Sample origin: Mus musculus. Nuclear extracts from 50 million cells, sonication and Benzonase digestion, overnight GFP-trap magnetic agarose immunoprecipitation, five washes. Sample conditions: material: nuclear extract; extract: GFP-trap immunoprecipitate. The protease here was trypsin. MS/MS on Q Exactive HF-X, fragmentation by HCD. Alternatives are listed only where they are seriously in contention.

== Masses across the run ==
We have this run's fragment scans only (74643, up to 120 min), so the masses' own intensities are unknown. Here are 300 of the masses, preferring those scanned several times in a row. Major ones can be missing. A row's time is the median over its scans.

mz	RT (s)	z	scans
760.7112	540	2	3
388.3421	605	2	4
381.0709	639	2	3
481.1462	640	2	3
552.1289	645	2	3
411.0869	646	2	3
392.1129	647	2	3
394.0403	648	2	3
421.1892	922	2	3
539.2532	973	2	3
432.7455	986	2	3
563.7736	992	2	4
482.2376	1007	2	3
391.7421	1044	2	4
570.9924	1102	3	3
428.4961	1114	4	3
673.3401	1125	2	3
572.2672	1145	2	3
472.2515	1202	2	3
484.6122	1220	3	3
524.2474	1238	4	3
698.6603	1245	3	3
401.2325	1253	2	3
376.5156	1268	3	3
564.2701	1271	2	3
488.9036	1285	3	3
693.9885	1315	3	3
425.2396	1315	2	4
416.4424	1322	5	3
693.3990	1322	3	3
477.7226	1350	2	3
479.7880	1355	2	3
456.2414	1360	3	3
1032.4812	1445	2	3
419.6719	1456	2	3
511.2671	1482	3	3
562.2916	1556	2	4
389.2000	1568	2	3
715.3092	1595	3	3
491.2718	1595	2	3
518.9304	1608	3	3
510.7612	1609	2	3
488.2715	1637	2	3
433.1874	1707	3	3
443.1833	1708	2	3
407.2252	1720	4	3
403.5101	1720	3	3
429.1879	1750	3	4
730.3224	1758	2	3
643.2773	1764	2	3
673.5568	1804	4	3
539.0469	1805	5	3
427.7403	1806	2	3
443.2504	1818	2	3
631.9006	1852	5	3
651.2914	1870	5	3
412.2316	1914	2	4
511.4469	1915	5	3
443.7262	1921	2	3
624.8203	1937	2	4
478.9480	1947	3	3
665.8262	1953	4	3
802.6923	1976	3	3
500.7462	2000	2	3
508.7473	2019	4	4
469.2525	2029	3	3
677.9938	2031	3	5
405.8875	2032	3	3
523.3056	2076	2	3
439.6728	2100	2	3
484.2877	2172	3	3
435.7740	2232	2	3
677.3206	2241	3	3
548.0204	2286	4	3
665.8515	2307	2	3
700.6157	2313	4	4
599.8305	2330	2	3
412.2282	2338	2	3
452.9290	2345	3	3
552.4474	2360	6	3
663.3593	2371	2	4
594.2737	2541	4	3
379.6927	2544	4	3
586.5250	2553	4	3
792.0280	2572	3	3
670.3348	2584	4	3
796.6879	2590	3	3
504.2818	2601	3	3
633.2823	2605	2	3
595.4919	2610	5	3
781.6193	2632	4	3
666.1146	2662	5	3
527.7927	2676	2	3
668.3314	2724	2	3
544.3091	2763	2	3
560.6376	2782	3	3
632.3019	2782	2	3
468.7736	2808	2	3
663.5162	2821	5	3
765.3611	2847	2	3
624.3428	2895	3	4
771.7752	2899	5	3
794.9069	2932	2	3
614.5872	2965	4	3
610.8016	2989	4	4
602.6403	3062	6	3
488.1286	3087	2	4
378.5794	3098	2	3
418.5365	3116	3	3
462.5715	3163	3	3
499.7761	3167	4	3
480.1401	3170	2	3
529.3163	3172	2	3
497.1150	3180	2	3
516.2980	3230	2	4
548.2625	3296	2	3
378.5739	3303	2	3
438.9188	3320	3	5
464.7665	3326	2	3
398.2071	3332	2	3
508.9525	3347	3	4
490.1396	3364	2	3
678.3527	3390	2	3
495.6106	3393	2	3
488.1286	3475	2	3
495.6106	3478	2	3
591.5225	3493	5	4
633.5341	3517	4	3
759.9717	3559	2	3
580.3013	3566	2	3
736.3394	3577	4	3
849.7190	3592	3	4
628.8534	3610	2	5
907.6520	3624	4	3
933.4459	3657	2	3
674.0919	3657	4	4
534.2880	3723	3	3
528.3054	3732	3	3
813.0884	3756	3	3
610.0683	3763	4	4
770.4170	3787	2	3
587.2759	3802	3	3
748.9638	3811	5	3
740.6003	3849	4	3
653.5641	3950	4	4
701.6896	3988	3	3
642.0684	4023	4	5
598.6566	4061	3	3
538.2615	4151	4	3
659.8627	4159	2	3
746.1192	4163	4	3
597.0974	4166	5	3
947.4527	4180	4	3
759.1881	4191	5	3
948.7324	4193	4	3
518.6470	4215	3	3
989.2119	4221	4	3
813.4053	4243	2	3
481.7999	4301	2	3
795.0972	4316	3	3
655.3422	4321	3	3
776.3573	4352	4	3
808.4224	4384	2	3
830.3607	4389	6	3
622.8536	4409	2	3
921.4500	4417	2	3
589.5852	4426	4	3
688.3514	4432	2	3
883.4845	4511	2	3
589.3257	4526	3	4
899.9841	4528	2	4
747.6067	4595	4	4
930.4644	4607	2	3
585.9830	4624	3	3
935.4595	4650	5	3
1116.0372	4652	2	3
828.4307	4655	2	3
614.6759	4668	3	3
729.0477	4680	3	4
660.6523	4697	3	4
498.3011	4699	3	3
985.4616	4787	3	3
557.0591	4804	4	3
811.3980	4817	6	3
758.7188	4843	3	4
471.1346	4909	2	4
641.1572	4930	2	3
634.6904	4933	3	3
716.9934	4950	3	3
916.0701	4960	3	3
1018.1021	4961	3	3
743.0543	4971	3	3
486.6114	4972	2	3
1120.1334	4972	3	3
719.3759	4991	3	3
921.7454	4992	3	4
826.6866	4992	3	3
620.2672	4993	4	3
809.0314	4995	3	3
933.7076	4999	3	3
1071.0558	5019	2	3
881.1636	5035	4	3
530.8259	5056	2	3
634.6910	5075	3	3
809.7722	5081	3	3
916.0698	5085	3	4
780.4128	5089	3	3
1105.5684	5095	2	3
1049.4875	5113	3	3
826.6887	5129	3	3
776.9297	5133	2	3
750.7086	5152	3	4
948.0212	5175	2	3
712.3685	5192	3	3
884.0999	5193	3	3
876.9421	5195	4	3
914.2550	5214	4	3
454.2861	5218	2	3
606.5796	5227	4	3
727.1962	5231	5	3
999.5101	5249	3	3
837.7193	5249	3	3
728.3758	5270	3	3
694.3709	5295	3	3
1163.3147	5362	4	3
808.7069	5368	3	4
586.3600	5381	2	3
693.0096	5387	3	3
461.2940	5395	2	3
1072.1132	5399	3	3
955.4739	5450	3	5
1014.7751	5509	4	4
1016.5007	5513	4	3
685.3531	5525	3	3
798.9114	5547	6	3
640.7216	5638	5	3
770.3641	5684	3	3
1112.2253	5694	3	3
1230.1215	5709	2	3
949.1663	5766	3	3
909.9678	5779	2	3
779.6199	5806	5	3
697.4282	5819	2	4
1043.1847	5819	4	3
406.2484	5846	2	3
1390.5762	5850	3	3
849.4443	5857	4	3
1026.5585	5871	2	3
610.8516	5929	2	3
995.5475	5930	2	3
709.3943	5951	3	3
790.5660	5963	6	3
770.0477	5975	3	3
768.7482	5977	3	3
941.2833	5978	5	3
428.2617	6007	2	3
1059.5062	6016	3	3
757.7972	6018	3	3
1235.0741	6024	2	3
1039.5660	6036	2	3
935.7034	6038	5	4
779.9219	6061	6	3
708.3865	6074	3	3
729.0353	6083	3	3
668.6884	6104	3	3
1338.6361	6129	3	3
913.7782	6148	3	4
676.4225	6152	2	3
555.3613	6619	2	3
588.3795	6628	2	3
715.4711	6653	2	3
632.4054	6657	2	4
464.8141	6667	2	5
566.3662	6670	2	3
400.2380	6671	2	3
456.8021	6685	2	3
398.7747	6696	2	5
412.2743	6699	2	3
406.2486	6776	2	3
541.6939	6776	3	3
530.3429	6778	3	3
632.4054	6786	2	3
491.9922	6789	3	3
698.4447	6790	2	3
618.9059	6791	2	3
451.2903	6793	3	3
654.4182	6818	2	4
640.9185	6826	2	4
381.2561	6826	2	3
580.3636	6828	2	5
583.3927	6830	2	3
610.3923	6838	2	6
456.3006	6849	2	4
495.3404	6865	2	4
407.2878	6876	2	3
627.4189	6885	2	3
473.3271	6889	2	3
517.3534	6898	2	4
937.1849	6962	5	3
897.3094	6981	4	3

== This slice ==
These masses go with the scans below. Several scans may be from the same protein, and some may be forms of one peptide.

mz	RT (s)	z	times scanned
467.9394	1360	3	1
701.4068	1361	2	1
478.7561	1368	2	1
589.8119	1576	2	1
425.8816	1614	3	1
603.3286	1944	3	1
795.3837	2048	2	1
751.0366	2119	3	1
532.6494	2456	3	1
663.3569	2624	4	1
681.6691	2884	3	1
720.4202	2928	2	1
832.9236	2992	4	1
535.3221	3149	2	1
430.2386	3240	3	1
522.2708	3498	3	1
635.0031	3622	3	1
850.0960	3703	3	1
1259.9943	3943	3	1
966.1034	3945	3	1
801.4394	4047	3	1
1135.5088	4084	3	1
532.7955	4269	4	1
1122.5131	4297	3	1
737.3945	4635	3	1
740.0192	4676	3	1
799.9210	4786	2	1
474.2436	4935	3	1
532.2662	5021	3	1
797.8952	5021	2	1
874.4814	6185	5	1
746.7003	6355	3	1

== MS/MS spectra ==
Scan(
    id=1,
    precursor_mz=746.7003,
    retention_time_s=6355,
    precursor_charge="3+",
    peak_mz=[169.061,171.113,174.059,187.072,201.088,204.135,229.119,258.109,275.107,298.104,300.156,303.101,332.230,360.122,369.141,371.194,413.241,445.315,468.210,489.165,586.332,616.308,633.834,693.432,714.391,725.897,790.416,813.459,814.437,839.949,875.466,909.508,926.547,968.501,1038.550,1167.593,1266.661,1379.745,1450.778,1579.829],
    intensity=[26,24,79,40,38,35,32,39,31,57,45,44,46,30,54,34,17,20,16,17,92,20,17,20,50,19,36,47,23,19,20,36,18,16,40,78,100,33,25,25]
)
ID: [Acetyl]-MEGEAVEAIVEESETFIKGK (99%)
Protein: Transcriptional repressor CTCF (Ctcf, Q61164)
Peaks accounted for:
y2	204.135
y3	332.230
y4	445.315
y6	693.432
y8	909.508
y9	1038.550
y10	1167.593
y11	1266.661
y11(2+)	633.834
y12	1379.745
y13	1450.778
y13(2+)	725.897
y14	1579.829
y14(2+)	790.416
y15(2+)	839.949
y16(2+)	875.466
y18(2+)	968.501
b1	174.059
b2	303.101
b3	360.122
b4	489.165
a2	275.107
int EG-H2O	169.061
int AV	171.113
int EG	187.072
int EA	201.088
int VE	229.119
int GEA	258.109
int EAV	300.156
int AVEA	371.194
int VEAI	413.241

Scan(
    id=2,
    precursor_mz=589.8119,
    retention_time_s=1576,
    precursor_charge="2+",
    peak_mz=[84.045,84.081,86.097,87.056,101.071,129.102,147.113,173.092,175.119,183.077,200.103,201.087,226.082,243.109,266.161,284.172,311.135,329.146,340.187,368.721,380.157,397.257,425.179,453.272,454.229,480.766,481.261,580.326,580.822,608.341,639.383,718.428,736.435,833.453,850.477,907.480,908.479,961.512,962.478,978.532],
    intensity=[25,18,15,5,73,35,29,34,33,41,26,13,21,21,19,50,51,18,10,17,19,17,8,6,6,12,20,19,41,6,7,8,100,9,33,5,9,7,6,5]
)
ID: EAQNPELLHK (99%)
Protein: Anillin (Anln, Q8K298)
Peaks accounted for:
y1	147.113
y2	284.172
y3	397.257
y5	639.383
y6	736.435
y6(2+)	368.721
y7	850.477
y8	978.532
b2	201.087
b3	329.146
y1-H2O	129.102
y2-H2O	266.161
y6-H2O	718.428
y7-NH3	833.453
y8-NH3	961.512
y8-H2O(2+)	480.766
y8-NH3(2+)	481.261
b2-H2O	183.077
b3-H2O	311.135
b4-H2O	425.179
a2	173.092
int AQ	200.103
int QN	243.109
int PEL	340.187
int PELL	453.272
int NPEL	454.229
immonium E-H2O	84.045
immonium K-NH3	84.081
immonium L/I	86.097
immonium N	87.056
immonium Q	101.071

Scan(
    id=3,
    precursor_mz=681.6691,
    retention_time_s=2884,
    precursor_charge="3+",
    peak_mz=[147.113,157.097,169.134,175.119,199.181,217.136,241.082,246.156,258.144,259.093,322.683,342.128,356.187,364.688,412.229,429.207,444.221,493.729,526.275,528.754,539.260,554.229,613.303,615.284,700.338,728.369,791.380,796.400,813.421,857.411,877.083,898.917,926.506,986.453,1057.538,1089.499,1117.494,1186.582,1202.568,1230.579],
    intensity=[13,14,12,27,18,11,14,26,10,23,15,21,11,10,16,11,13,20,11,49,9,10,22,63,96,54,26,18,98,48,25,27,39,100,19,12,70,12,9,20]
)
ID: RATDNGLEEMILSSNHQK (99%)
Protein: Zinc finger CCCH-type antiviral protein 1 (Zc3hav1, Q3UPF5)
Peaks accounted for:
y1	147.113
y3	412.229
y4	526.275
y5	613.303
y6	700.338
y7	813.421
y8	926.506
y9	1057.538
y10	1186.582
b4	444.221
b6	615.284
b7	728.369
b7(2+)	364.688
b8	857.411
b8(2+)	429.207
b9	986.453
b9(2+)	493.729
b10	1117.494
b11	1230.579
y2-NH3	258.144
y7-NH3	796.400
y14-H2O(2+)	791.380
a10	1089.499
int EE-H2O	241.082
int EE	259.093

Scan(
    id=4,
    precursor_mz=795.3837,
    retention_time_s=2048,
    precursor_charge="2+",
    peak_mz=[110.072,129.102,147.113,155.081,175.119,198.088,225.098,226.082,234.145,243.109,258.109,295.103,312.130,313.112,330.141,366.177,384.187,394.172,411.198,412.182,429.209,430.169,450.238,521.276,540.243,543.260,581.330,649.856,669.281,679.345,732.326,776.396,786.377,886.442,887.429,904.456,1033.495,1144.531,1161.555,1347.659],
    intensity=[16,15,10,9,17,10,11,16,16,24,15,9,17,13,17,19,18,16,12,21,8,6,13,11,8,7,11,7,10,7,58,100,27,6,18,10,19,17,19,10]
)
ID: QNSVQEQPGTACLSK (99%)
Protein: Anillin (Anln, Q8K298)
Peaks accounted for:
y1	147.113
y2	234.145
y4	450.238
y5	521.276
y7	679.345
y8	776.396
y9	904.456
y10	1033.495
y11	1161.555
y13	1347.659
b2	243.109
b3	330.141
b4	429.209
y1-H2O	129.102
y9-H2O	886.442
y9-NH3	887.429
y11-NH3	1144.531
b2-H2O	225.098
b2-NH3	226.082
b3-H2O	312.130
b3-NH3	313.112
b4-H2O	411.198
b4-NH3	412.182
b5-NH3	540.243
b6-NH3	669.281
precursor-H2O(2+)	786.377
int PG	155.081
int QE	258.109
int QPGT	384.187
int PGTACL	543.260

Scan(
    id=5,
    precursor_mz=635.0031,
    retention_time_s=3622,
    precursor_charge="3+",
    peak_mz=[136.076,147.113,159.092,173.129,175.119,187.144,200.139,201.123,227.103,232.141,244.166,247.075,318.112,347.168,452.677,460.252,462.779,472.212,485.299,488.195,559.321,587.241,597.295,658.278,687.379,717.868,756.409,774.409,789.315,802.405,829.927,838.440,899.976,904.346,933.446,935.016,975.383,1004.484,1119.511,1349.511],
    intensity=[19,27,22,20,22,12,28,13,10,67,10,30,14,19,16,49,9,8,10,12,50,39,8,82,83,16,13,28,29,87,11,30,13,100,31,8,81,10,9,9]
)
ID: NLQLQLFMAQQEQRR (90%)
Protein: NEDD4-binding protein 3 (N4bp3, Q8C7U1)
Peaks accounted for:
y1	175.119
y9(2+)	597.295
y11(2+)	717.868
y12(2+)	774.409
y13(2+)	838.440
y13-NH3(2+)	829.927
a2	200.139

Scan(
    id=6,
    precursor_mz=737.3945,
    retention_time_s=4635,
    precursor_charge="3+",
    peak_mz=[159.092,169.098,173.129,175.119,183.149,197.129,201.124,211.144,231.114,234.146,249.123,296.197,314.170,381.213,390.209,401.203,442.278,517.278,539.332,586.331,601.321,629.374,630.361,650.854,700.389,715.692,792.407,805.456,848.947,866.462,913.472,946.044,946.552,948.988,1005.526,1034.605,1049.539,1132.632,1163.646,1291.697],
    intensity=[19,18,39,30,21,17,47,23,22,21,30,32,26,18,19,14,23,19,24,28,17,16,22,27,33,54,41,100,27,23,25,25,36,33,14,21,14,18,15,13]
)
ID: LSLAEIYEQEYLKLNQQK (99%)
Protein: U3 small nucleolar ribonucleoprotein protein MPP10 (Mphosph10, Q810V0)
Peaks accounted for:
y4	517.278
y5	630.361
y8	1034.605
y9	1163.646
y10	1291.697
y12(2+)	792.407
y13(2+)	848.947
y14(2+)	913.472
y15(2+)	948.988
y16(2+)	1005.526
b2	201.124
b3-H2O	296.197
a2	173.129
int LAE	314.170
int SLAE	401.203

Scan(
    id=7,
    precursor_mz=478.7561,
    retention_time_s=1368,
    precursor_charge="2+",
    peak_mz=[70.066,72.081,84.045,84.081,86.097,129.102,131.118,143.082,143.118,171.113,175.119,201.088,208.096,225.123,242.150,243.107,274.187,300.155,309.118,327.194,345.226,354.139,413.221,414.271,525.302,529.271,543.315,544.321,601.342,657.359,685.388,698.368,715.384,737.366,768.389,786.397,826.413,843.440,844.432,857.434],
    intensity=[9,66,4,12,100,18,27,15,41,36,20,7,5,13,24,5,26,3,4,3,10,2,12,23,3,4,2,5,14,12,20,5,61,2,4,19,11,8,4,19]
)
ID: VAENEPAVK (99%)
Protein: Anillin (Anln, Q8K298)
Peaks accounted for:
y4	414.271
y5	543.315
y6	657.359
y7	786.397
y8	857.434
b2	171.113
b3	300.155
y1-H2O	129.102
y5-H2O	525.302
y7-H2O	768.389
a2	143.118
immonium P	70.066
immonium V	72.081
immonium E-H2O	84.045
immonium K-NH3	84.081

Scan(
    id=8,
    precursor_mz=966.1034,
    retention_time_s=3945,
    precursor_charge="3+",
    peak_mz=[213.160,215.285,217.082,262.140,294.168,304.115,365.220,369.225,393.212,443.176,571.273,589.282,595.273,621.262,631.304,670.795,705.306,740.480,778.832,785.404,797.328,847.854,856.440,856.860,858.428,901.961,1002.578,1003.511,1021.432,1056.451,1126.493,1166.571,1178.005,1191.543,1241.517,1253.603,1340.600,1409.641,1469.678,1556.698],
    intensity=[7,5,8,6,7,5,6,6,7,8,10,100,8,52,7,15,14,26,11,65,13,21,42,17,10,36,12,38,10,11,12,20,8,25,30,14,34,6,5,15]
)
ID: RHWDSDLTDDVSESSYFAPVPTEDK (99%)
Protein: Anillin (Anln, Q8K298)
Peaks accounted for:
y2	262.140
y5	589.282
y7	785.404
y8	856.440
y9	1003.511
y10	1166.571
y11	1253.603
y13	1469.678
y14	1556.698
b2	294.168
b4	595.273
b6	797.328
b9	1126.493
b10	1241.517
b10(2+)	621.262
b11(2+)	670.795
b13(2+)	778.832
b18(2+)	1056.451
y5-H2O	571.273
b12-H2O(2+)	705.306
b15-H2O(2+)	856.860
int TD	217.082
int SES	304.115
int APVP	365.220
int PTED	443.176

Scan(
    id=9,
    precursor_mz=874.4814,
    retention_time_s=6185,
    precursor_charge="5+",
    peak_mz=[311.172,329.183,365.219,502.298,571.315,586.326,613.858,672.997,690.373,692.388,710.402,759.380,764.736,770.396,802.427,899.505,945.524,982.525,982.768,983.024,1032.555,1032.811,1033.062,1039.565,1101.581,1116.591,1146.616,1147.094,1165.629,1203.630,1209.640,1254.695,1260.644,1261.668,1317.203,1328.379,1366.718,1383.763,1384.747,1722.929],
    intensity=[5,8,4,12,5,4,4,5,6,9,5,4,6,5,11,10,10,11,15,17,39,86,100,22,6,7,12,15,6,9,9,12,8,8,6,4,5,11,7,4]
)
ID: LQSLSDDLRLLPALTVLDIHDNQLTSLPSAIRELDNLQK (90%)
Protein: Leucine-rich repeat-containing protein 40 (Lrrc40, Q9CRC8)
Peaks accounted for:
y4	502.298
y12	1383.763
y12(2+)	692.388
y16(2+)	899.505
y20(2+)	1146.616
y20(3+)	764.736
y21(3+)	802.427
y22(2+)	1260.644
y23(2+)	1317.203
y24(2+)	1366.718
b3	329.183
b10(2+)	571.315
b11	1254.695
b3-H2O	311.172
b25-NH3(2+)	1384.747

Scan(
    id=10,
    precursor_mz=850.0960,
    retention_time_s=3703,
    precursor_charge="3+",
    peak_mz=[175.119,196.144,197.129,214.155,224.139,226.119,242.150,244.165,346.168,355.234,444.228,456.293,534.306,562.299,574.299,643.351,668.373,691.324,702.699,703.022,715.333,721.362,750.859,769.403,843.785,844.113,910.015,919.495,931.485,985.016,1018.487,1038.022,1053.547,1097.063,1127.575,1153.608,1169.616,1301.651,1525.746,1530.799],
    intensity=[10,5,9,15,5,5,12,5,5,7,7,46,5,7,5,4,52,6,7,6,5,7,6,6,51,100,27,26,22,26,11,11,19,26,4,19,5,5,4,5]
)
ID: RGPDHQPVMPQADALTLFSSPQR (90%)
Protein: Zinc finger CCCH-type antiviral protein 1 (Zc3hav1, Q3UPF5)
Peaks accounted for:
y1	175.119
y5	574.299
y6	721.362
y14	1530.799
b6	691.324
b6(2+)	346.168
b8(2+)	444.228
b9	1018.487
b13(2+)	715.333
b14(2+)	750.859

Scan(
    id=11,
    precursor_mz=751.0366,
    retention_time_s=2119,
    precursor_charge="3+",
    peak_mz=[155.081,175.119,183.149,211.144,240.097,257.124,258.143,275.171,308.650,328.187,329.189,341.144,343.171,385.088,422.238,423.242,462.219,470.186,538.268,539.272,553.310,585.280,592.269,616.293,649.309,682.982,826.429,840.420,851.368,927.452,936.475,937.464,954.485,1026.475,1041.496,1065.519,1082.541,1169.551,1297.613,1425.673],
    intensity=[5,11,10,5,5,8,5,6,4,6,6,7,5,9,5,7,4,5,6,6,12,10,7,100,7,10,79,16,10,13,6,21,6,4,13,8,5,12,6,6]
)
ID: GREPLSEASNQQQPLPGGEEK (99%)
Protein: Anillin (Anln, Q8K298)
Peaks accounted for:
y4	462.219
y6	616.293
y6(2+)	308.650
y8	826.429
y9	954.485
y10	1082.541
b3	343.171
b5	553.310
b8	840.420
b9	927.452
b10	1041.496
b11	1169.551
b11(2+)	585.280
b12	1297.613
b12(2+)	649.309
b13	1425.673
y2-H2O	258.143
y9-H2O	936.475
y9-NH3	937.464
y10-NH3	1065.519
int PG	155.081
int PL-CO	183.149
int PL	211.144
int QQ	257.124
int PGGE	341.144
int PLPGG	422.238
int PGGEE	470.186

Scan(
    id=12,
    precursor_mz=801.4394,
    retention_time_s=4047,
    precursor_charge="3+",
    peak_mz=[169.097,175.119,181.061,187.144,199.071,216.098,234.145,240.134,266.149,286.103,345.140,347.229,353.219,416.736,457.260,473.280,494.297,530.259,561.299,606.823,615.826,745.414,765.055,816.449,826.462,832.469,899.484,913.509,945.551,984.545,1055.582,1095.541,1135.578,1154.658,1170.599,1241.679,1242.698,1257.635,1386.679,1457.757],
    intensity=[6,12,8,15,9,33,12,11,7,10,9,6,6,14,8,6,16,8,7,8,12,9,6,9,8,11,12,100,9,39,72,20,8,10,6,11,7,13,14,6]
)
ID: QAKPPAPAAISESVAAPAALLSADR (90%)
Protein: Anillin (Anln, Q8K298)
Peaks accounted for:
y1	175.119
y5	561.299
y7	745.414
y8	816.449
y9	913.509
y9(2+)	457.260
y10	984.545
y11	1055.582
y12	1154.658
y13	1241.679
y15	1457.757
b9	832.469
b9(2+)	416.736
b10	945.551
b10(2+)	473.280
y4-NH3(2+)	216.098
b13-H2O(2+)	615.826
int PA	169.097
int APA	240.134
int PPA	266.149
int PAAI	353.219
Probably co-isolated: SQESDGVEYIFISK, 2+, precursor 801.39. Ions: y2 234.145, b3 345.140, y3 347.229, y4 494.297, y7 899.484, y10 1170.599, y11 1257.635, y12 1386.679

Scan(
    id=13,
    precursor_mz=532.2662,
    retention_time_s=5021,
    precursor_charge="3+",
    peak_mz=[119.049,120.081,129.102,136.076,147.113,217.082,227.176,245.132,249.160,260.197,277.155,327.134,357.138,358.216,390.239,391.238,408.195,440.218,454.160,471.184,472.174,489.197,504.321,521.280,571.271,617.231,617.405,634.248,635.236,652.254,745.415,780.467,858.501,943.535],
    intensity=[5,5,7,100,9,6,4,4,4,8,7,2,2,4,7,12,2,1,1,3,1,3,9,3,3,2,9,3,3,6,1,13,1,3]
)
ID: TDASNYYYLIMLK (99%)
Protein: Anillin (Anln, Q8K298)
Peaks accounted for:
y1	147.113
y2	260.197
y3	391.238
y4	504.321
y5	617.405
y6	780.467
y7	943.535
b2	217.082
b5	489.197
b6	652.254
y1-H2O	129.102
b4-H2O	357.138
b5-H2O	471.184
b6-H2O	634.248
b6-NH3	635.236
int LI	227.176
int IM	245.132
int YL-CO	249.160
int YL	277.155
int YY	327.134
int LIM	358.216
int YLI	390.239
int YYL	440.218
int YLIM	521.280
immonium Y	136.076

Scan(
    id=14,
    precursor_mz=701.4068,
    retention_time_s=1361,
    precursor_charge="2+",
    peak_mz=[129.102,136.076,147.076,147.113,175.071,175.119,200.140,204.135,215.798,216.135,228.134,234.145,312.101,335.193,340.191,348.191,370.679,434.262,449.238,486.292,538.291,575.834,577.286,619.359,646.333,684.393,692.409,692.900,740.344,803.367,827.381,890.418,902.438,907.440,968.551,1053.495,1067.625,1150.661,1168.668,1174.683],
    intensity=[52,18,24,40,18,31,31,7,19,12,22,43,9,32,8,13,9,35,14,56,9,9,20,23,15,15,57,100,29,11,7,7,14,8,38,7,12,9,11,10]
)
ID: QVIVRKEDVTSK (90%)
Protein: Anillin (Anln, Q8K298)
Peaks accounted for:
y1	147.113
y2	234.145
y3	335.193
y4	434.262
y10	1174.683
b2	228.134
b8	968.551
b9	1067.625
b10	1168.668
y1-H2O	129.102
y2-H2O	216.135
b10-H2O	1150.661
b10-H2O(2+)	575.834
a2	200.140
precursor-H2O(2+)	692.409
precursor-NH3(2+)	692.900

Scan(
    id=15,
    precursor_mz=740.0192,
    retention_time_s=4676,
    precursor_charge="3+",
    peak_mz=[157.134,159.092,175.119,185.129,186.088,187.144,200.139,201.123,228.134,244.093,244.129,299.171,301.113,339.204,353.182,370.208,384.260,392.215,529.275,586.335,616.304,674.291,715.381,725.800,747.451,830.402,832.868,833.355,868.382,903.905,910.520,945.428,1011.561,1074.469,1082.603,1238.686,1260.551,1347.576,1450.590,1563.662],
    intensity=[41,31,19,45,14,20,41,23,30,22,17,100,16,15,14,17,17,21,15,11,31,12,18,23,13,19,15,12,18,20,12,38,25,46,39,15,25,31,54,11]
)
ID: LANLAATICSWEDDVSHSSAK (99%)
Protein: Anillin (Anln, Q8K298)
Peaks accounted for:
y4	392.215
y5	529.275
y6	616.304
y7	715.381
y8	830.402
y9	945.428
y10	1074.469
y11	1260.551
y12	1347.576
y12(2+)	674.291
y13	1450.590
y13(2+)	725.800
y14	1563.662
y15(2+)	832.868
y16(2+)	868.382
y17(2+)	903.905
b2	185.129
b3	299.171
y2-H2O	200.139
y2-NH3	201.123
a2	157.134
int AN	186.088
int NL	228.134
int AAT	244.129
int ANLA	370.208
immonium W	159.092

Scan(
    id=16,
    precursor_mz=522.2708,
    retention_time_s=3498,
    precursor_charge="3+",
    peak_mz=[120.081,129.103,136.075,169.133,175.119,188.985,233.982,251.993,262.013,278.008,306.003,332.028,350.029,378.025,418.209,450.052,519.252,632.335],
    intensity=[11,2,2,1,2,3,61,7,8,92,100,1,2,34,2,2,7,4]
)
ID: ASSPVTAATFITENR (90%)
Protein: Anillin (Anln, Q8K298)
Peaks accounted for:
y1	175.119
y3	418.209
y4	519.252
y5	632.335
immonium F	120.081

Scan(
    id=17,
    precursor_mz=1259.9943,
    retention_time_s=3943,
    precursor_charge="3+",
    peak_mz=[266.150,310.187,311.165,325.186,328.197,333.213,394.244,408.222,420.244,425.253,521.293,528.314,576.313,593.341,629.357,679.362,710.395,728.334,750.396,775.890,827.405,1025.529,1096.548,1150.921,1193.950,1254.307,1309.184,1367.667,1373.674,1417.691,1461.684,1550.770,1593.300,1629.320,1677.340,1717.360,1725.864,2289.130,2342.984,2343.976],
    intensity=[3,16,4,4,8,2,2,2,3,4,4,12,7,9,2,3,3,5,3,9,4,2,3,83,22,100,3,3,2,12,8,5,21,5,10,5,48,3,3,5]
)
ID: QAKPPAPAAISESVAAPAALLSADRGLNSGSEASATSSVK (90%)
Protein: Anillin (Anln, Q8K298)
Peaks accounted for:
y3	333.213
y4	420.244
y5	521.293
y7	679.362
y8	750.396
y16	1550.770
y16(2+)	775.890
y21(2+)	1025.529
y23(2+)	1096.548
y24	2289.130
y28(2+)	1309.184
y29(2+)	1373.674
y34(2+)	1593.300
y36(2+)	1677.340
y37(2+)	1725.864
y37(3+)	1150.921
b3	328.197
b4	425.253
b6	593.341
b35(2+)	1629.320
y37-NH3(2+)	1717.360
b3-H2O	310.187
b3-NH3	311.165
b4-NH3	408.222
b6-NH3	576.313
precursor-NH3(3+)	1254.307
int PPA	266.150
int AKPP	394.244

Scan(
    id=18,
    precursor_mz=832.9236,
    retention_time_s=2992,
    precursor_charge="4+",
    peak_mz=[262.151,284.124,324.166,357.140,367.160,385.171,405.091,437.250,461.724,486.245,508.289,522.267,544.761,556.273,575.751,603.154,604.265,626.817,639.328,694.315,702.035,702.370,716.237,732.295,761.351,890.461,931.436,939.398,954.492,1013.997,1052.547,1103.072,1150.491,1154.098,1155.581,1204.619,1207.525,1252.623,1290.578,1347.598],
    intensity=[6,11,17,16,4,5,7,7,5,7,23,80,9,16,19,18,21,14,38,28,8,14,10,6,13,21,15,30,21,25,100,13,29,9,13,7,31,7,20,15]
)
ID: SHVLAMPGETTTPVQGSNRLPPSPLSSSTSHR (90%)
Protein: Zinc finger CCCH-type antiviral protein 1 (Zc3hav1, Q3UPF5)
Peaks accounted for:
y7	761.351
y9(2+)	486.245
y11	1155.581
y12	1252.623
y12(2+)	626.817
y17(2+)	890.461
y18(2+)	954.492
y20(2+)	1052.547
y20(3+)	702.035
y21(2+)	1103.072
b3	324.166
b4	437.250
b5	508.289
b6	639.328
b9(2+)	461.724
int PGE	284.124
int PGET	385.171
y20(3+) isotope	702.370
Probably co-isolated: KAPGSDPFMSSGQGPNGGMGDPYSR, 3+, precursor 833.03. Ions: y2 262.151, y4 522.267, b6 556.273, y6 694.315, b9 931.436, y9 939.398, y11 1150.491, b13 1290.578, b14 1347.598

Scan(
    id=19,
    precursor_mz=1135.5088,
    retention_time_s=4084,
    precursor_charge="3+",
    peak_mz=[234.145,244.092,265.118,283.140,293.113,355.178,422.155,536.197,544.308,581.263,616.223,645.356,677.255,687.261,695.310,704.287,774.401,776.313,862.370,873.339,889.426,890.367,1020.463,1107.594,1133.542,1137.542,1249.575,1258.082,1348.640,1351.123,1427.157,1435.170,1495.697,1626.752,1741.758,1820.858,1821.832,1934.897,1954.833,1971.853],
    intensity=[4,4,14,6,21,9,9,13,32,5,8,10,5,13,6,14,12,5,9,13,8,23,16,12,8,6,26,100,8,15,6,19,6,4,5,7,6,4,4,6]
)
ID: YEENPAWPGTSTHNGPNGFSQIMDETPNVSK (99%)
Protein: Zinc finger CCCH-type antiviral protein 1 (Zc3hav1, Q3UPF5)
Peaks accounted for:
y2	234.145
y5	544.308
y6	645.356
y7	774.401
y8	889.426
y9	1020.463
y10	1133.542
y12	1348.640
y13	1495.697
y17	1820.858
y18	1934.897
y24(2+)	1258.082
y25(2+)	1351.123
y27(2+)	1435.170
b2	293.113
b3	422.155
b4	536.197
b6	704.287
b7	890.367
y24-NH3(2+)	1249.575
b5-NH3	616.223
b6-NH3	687.261
b7-NH3	873.339
a2	265.118
a7	862.370
int EN	244.092
int NPA	283.140
int PAW	355.178
int PGTSTH	581.263

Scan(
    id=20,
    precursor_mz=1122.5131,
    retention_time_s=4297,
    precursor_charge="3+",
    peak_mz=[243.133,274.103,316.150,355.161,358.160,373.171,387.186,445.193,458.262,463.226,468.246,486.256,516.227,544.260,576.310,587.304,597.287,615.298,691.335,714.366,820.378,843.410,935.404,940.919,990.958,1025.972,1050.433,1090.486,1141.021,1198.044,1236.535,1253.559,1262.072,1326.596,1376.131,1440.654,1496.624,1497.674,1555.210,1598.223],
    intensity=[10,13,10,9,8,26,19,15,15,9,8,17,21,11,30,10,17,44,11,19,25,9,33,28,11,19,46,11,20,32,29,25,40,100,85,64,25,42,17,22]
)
ID: VASDLEVEQNTEAVREVEMSVDDEDINSSR (99%)
Protein: Anillin (Anln, Q8K298)
Peaks accounted for:
y4	463.226
y5	576.310
y6	691.335
y7	820.378
y8	935.404
y9	1050.433
y11	1236.535
y13	1496.624
y16(2+)	940.919
y18(2+)	1025.972
y19(2+)	1090.486
y20(2+)	1141.021
y21(2+)	1198.044
y22(2+)	1262.072
y23(2+)	1326.596
y24(2+)	1376.131
y25(2+)	1440.654
y28(2+)	1598.223
b4	373.171
b5	486.256
b6	615.298
b7	714.366
b8	843.410
y22-NH3(2+)	1253.559
b4-H2O	355.161
b5-H2O	468.246
b6-H2O	597.287
a5	458.262
a6	587.304
int LE	243.133
int ASD	274.103
int SDL	316.150
int DLE	358.160
int ASDL	387.186
int SDLE	445.193

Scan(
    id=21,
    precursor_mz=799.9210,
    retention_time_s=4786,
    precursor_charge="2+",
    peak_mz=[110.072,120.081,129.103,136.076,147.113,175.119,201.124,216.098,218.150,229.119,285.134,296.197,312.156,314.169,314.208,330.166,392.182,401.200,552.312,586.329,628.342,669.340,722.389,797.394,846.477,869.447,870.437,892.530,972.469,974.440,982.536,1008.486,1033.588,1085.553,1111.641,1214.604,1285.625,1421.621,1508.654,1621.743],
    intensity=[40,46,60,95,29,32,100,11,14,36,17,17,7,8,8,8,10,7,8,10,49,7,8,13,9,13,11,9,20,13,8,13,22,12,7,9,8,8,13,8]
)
ID: LSLAEIYEQEYLK (99%)
Protein: U3 small nucleolar ribonucleoprotein protein MPP10 (Mphosph10, Q810V0)
Peaks accounted for:
y1	147.113
y7	972.469
y8	1085.553
y9	1214.604
y10	1285.625
b2	201.124
b3	314.208
y1-H2O	129.103
b3-H2O	296.197
int LAE	314.169
int SLAE	401.200
immonium Y	136.076

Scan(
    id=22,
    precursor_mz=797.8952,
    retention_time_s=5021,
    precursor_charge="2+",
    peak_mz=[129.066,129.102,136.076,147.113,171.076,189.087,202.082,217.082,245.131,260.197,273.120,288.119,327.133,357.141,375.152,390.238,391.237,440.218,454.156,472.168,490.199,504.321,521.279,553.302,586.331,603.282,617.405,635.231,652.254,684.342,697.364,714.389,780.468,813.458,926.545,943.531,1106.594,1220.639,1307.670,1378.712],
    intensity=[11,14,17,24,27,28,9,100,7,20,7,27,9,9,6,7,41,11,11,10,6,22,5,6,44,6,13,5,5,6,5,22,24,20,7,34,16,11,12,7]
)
Same neutral mass as scan 13, in a different charge state and at about the same time. Recurring here: scan 13's b6, y1, y2, y3, y4, y5, y6 and y7.
ID: TDASNYYYLIMLK (99%)
Protein: Anillin (Anln, Q8K298)
Peaks accounted for:
y1	147.113
y2	260.197
y3	391.237
y4	504.321
y5	617.405
y6	780.468
y7	943.531
y8	1106.594
y9	1220.639
y10	1307.670
y11	1378.712
b2	217.082
b3	288.119
b4	375.152
b6	652.254
y1-H2O	129.102
b4-H2O	357.141
b5-NH3	472.168
b6-NH3	635.231
a2	189.087
int SN	202.082
int IM	245.131
int ASN	273.120
int YY	327.133
int YLI	390.238
int YYL	440.218
int YYY	490.199
int YLIM	521.279
int YYLI	553.302
int YYYL	603.282
immonium Y	136.076

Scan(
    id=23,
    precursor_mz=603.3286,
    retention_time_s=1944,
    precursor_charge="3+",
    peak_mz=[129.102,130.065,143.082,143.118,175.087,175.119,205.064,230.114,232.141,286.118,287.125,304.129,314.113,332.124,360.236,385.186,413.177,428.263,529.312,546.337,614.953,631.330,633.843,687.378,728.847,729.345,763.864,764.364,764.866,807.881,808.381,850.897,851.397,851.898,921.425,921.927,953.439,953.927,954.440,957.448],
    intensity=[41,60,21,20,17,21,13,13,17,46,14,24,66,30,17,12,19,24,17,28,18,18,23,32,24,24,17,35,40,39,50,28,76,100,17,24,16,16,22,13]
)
ID: AASPSKPPISNASATPVGR (90%)
Protein: Anillin (Anln, Q8K298)
Peaks accounted for:
y1	175.119
y2	232.141
y4	428.263
y5	529.312
y7	687.378
y13(2+)	633.843
b2	143.082
b3	230.114
b14-H2O(2+)	631.330

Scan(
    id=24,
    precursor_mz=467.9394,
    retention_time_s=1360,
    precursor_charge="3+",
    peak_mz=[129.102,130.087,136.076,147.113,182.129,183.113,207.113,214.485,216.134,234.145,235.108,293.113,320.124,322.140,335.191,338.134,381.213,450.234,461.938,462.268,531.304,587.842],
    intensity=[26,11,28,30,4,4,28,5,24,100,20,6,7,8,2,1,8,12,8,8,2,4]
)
The same neutral mass as scan 14, in a different charge state and at about the same time. The peaks in common include scan 14's y1, y2 and y3.
ID: QVIVRKEDVTSK (90%)
Protein: Anillin (Anln, Q8K298)
Peaks accounted for:
y1	147.113
y2	234.145
y3	335.191
y9(2+)	531.304
y10(2+)	587.842
y1-H2O	129.102
y1-NH3	130.087
y2-H2O	216.134
precursor-H2O(3+)	461.938
precursor-NH3(3+)	462.268

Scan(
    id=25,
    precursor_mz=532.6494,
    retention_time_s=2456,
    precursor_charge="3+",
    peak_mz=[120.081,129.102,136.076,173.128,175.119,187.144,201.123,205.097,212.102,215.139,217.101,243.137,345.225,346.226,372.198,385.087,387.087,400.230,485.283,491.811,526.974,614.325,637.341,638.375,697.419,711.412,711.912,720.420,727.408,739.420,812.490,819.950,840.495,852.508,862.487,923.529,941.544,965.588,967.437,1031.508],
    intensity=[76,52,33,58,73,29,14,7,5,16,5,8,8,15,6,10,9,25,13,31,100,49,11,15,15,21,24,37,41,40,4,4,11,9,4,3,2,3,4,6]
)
ID: RNTLELITVRPQR (99%)
Protein: Anillin (Anln, Q8K298)
Peaks accounted for:
y1	175.119
y3	400.230
y8(2+)	491.811
y12(2+)	720.420
b3	372.198
b4	485.283
b5	614.325
b6	727.408
b7	840.495
b8	941.544
b12(2+)	711.412
y5-NH3	638.375
y6-NH3	739.420
y7-NH3	852.508
y8-NH3	965.588
y12-NH3(2+)	711.912
b8-H2O	923.529
precursor-NH3(3+)	526.974
int TV-CO	173.128
int TL-CO	187.144
int TV	201.123
int TL	215.139

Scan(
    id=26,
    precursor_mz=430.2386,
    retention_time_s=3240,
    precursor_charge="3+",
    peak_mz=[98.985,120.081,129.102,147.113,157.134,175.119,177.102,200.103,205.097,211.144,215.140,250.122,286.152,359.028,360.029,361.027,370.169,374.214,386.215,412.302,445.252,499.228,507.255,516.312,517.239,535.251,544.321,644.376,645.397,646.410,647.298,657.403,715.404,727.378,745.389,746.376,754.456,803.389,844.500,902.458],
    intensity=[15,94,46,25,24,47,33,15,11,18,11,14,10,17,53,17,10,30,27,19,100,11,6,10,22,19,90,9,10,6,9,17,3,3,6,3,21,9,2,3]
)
ID: TSAAGFPLVAAQR (99%)
Protein: Zinc finger CCCH-type antiviral protein 1 (Zc3hav1, Q3UPF5)
Peaks accounted for:
y1	175.119
y3	374.214
y4	445.252
y5	544.321
y6	657.403
y7	754.456
b6	535.251
b8	745.389
y2-NH3	286.152
b5-H2O	370.169
b6-H2O	517.239
b8-H2O	727.378
a6	507.255
int GF-CO	177.102
int AQ	200.103
int GF	205.097
int PL	211.144
immonium F	120.081

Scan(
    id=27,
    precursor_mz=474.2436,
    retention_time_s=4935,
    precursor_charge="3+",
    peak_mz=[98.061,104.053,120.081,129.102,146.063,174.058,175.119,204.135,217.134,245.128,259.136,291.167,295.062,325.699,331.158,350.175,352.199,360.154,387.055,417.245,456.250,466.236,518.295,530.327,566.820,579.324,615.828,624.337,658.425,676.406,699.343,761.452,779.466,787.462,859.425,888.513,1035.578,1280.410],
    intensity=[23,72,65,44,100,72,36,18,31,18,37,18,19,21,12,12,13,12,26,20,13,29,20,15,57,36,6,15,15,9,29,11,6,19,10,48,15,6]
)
ID: [Acetyl]-MDPFTEKLLER (99%)
Protein: Anillin (Anln, Q8K298)
Peaks accounted for:
y1	175.119
y3	417.245
y4	530.327
y5	658.425
y6	787.462
y7	888.513
y8	1035.578
y8(2+)	518.295
y9(2+)	566.820
y10(2+)	624.337
b1	174.058
y10-NH3(2+)	615.828
a1	146.063
int PF-CO	217.134
int PF	245.128
int DPF	360.154
immonium M	104.053
immonium F	120.081

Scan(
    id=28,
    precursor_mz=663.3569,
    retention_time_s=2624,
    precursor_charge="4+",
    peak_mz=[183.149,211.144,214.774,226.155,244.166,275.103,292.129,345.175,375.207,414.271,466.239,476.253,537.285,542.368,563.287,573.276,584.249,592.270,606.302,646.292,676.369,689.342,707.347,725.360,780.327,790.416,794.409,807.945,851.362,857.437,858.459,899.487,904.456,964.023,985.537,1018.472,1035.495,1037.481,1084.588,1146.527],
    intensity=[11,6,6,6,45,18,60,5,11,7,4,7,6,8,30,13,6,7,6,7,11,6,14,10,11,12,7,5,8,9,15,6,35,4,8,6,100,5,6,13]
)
ID: unidentified
Part of the spectrum fits: YQMNNISTMPK, 2+, precursor 663.81. Ions: y2 244.166, b2 292.129, y3 375.207, y4 476.253, y5 563.287, y6 676.369, y7 790.416, y8 904.456, y9 1035.495

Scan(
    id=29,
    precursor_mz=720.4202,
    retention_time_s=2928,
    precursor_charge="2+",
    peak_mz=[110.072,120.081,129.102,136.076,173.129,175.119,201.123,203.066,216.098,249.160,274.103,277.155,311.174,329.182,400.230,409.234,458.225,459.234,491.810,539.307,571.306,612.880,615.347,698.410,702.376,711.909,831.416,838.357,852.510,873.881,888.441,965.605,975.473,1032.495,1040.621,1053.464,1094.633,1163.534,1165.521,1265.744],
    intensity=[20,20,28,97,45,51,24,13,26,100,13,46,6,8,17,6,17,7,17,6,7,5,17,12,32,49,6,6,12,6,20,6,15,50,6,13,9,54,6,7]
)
Compared with scan 25, this peptide measures about 156.10 Da lighter. The peaks in common include scan 25's y1, y3 and y8(2+). Shifted by that mass: that scan's b3 to 216.098 (b2 here), b4 to 329.182 (b3 here), b5 to 458.225 (b4 here), b6 to 571.306 (b5 here).
ID: NTLELITVRPQR (99%)
Protein: Anillin (Anln, Q8K298)
Peaks accounted for:
y1	175.119
y3	400.230
y8(2+)	491.810
y10(2+)	612.880
b2	216.098
b3	329.182
b4	458.225
b5	571.306
y4-NH3	539.307
y7-NH3	852.510
y9-NH3	1094.633
b3-H2O	311.174
precursor-NH3(2+)	711.909
Probably co-isolated: YIMGSGESPTELR, 2+, precursor 720.34. Ions: b2 277.155, y5 615.347, y6 702.376, y7 831.416, y8 888.441, y9 975.473, y10 1032.495, y11 1163.534

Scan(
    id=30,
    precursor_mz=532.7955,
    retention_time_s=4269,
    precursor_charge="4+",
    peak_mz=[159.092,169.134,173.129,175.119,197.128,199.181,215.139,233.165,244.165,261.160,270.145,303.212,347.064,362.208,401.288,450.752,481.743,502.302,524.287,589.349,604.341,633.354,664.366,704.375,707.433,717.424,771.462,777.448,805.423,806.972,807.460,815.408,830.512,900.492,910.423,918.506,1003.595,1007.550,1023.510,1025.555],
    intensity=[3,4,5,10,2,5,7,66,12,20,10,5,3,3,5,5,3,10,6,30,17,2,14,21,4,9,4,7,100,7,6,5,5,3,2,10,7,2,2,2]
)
ID: GSLEEAEAERLLLIATEKR (90%)
Protein: Anillin (Anln, Q8K298)
Peaks accounted for:
y1	175.119
y2	303.212
y5	604.341
y6	717.424
y7	830.512
y13(2+)	771.462
y14(2+)	806.972

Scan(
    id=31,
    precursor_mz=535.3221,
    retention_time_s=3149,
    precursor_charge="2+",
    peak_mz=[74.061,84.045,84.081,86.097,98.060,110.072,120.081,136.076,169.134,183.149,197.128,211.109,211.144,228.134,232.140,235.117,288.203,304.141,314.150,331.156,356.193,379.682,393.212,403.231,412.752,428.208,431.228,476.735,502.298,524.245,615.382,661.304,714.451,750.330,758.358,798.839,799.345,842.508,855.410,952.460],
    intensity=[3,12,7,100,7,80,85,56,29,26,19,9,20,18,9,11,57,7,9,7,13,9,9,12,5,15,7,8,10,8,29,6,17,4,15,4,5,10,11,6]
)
ID: LNQVIVDIR (99%)
Protein: Anillin (Anln, Q8K298)
Peaks accounted for:
y2	288.203
y3	403.231
y4	502.298
y5	615.382
y6	714.451
y7	842.508
b2	228.134
b3	356.193
y7-H2O(2+)	412.752
b2-NH3	211.109
immonium Q-NH3	84.045
immonium L/I	86.097

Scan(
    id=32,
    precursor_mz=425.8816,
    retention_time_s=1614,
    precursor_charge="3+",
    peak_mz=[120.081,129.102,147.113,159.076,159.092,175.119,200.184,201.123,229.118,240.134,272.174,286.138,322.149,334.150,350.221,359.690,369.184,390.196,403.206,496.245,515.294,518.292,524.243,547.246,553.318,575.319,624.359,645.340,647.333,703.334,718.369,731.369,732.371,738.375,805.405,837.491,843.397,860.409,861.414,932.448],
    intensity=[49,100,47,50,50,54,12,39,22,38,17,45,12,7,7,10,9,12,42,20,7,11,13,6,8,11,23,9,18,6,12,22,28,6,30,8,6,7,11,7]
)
ID: GNLWSAEKNEK (99%)
Protein: Anillin (Anln, Q8K298)
Peaks accounted for:
y1	147.113
y3	390.196
y4	518.292
y5	647.333
y6	718.369
y6(2+)	359.690
y7	805.405
y7(2+)	403.206
y8(2+)	496.245
y1-H2O	129.102
immonium W	159.092

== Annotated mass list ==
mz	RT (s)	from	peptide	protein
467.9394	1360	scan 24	QVIVRKEDVTSK	Anln
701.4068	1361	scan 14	QVIVRKEDVTSK	Anln
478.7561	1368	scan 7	VAENEPAVK	Anln
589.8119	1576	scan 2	EAQNPELLHK	Anln
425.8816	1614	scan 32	GNLWSAEKNEK	Anln
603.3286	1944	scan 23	AASPSKPPISNASATPVGR	Anln
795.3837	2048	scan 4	QNSVQEQPGTACLSK	Anln
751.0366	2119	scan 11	GREPLSEASNQQQPLPGGEEK	Anln
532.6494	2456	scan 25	RNTLELITVRPQR	Anln
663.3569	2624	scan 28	not assigned	-
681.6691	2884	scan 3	RATDNGLEEMILSSNHQK	Zc3hav1
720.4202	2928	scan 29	NTLELITVRPQR	Anln
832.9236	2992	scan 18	SHVLAMPGETTTPVQGSNRLPPSPLSSSTSHR	Zc3hav1
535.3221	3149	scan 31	LNQVIVDIR	Anln
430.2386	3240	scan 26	TSAAGFPLVAAQR	Zc3hav1
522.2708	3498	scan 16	ASSPVTAATFITENR	Anln
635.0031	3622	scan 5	NLQLQLFMAQQEQRR	N4bp3
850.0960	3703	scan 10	RGPDHQPVMPQADALTLFSSPQR	Zc3hav1
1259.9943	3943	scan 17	QAKPPAPAAISESVAAPAALLSADRGLNSGSEASATSSVK	Anln
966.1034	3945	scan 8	RHWDSDLTDDVSESSYFAPVPTEDK	Anln
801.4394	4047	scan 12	QAKPPAPAAISESVAAPAALLSADR	Anln
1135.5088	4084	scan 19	YEENPAWPGTSTHNGPNGFSQIMDETPNVSK	Zc3hav1
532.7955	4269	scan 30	GSLEEAEAERLLLIATEKR	Anln
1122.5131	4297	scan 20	VASDLEVEQNTEAVREVEMSVDDEDINSSR	Anln
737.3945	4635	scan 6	LSLAEIYEQEYLKLNQQK	Mphosph10
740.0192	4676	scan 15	LANLAATICSWEDDVSHSSAK	Anln
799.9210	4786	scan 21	LSLAEIYEQEYLK	Mphosph10
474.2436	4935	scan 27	[Acetyl]-MDPFTEKLLER	Anln
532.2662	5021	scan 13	TDASNYYYLIMLK	Anln
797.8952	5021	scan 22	TDASNYYYLIMLK	Anln
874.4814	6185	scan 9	LQSLSDDLRLLPALTVLDIHDNQLTSLPSAIRELDNLQK	Lrrc40
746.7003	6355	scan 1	[Acetyl]-MEGEAVEAIVEESETFIKGK	Ctcf

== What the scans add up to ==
- Scans 2, 4, 7, 8, 11, 12, 13, 14, 15, 16, 17, 20, 22, 23, 24, 25, 27, 29, 30, 31 and 32: 19 peptides of Anillin (Anln, Q8K298). These scans cover residues 1-11, 40-60, 103-142, 153-196, 200-235, 291-315, 440-450, 487-495, 529-558, 686-697, 747-765, 822-834, 1050-1062 and 1099-1107 of its 1121 residues.
- Scans 3, 10, 18, 19 and 26: 5 peptides of Zinc finger CCCH-type antiviral protein 1 (Zc3hav1, Q3UPF5). These scans cover residues 349-361, 413-430, 458-488, 516-547 and 786-808 of its 946 residues.
- Scans 6 and 21: 2 peptides of U3 small nucleolar ribonucleoprotein protein MPP10 (Mphosph10, Q810V0). These scans cover residues 468-485 of its 681 residues.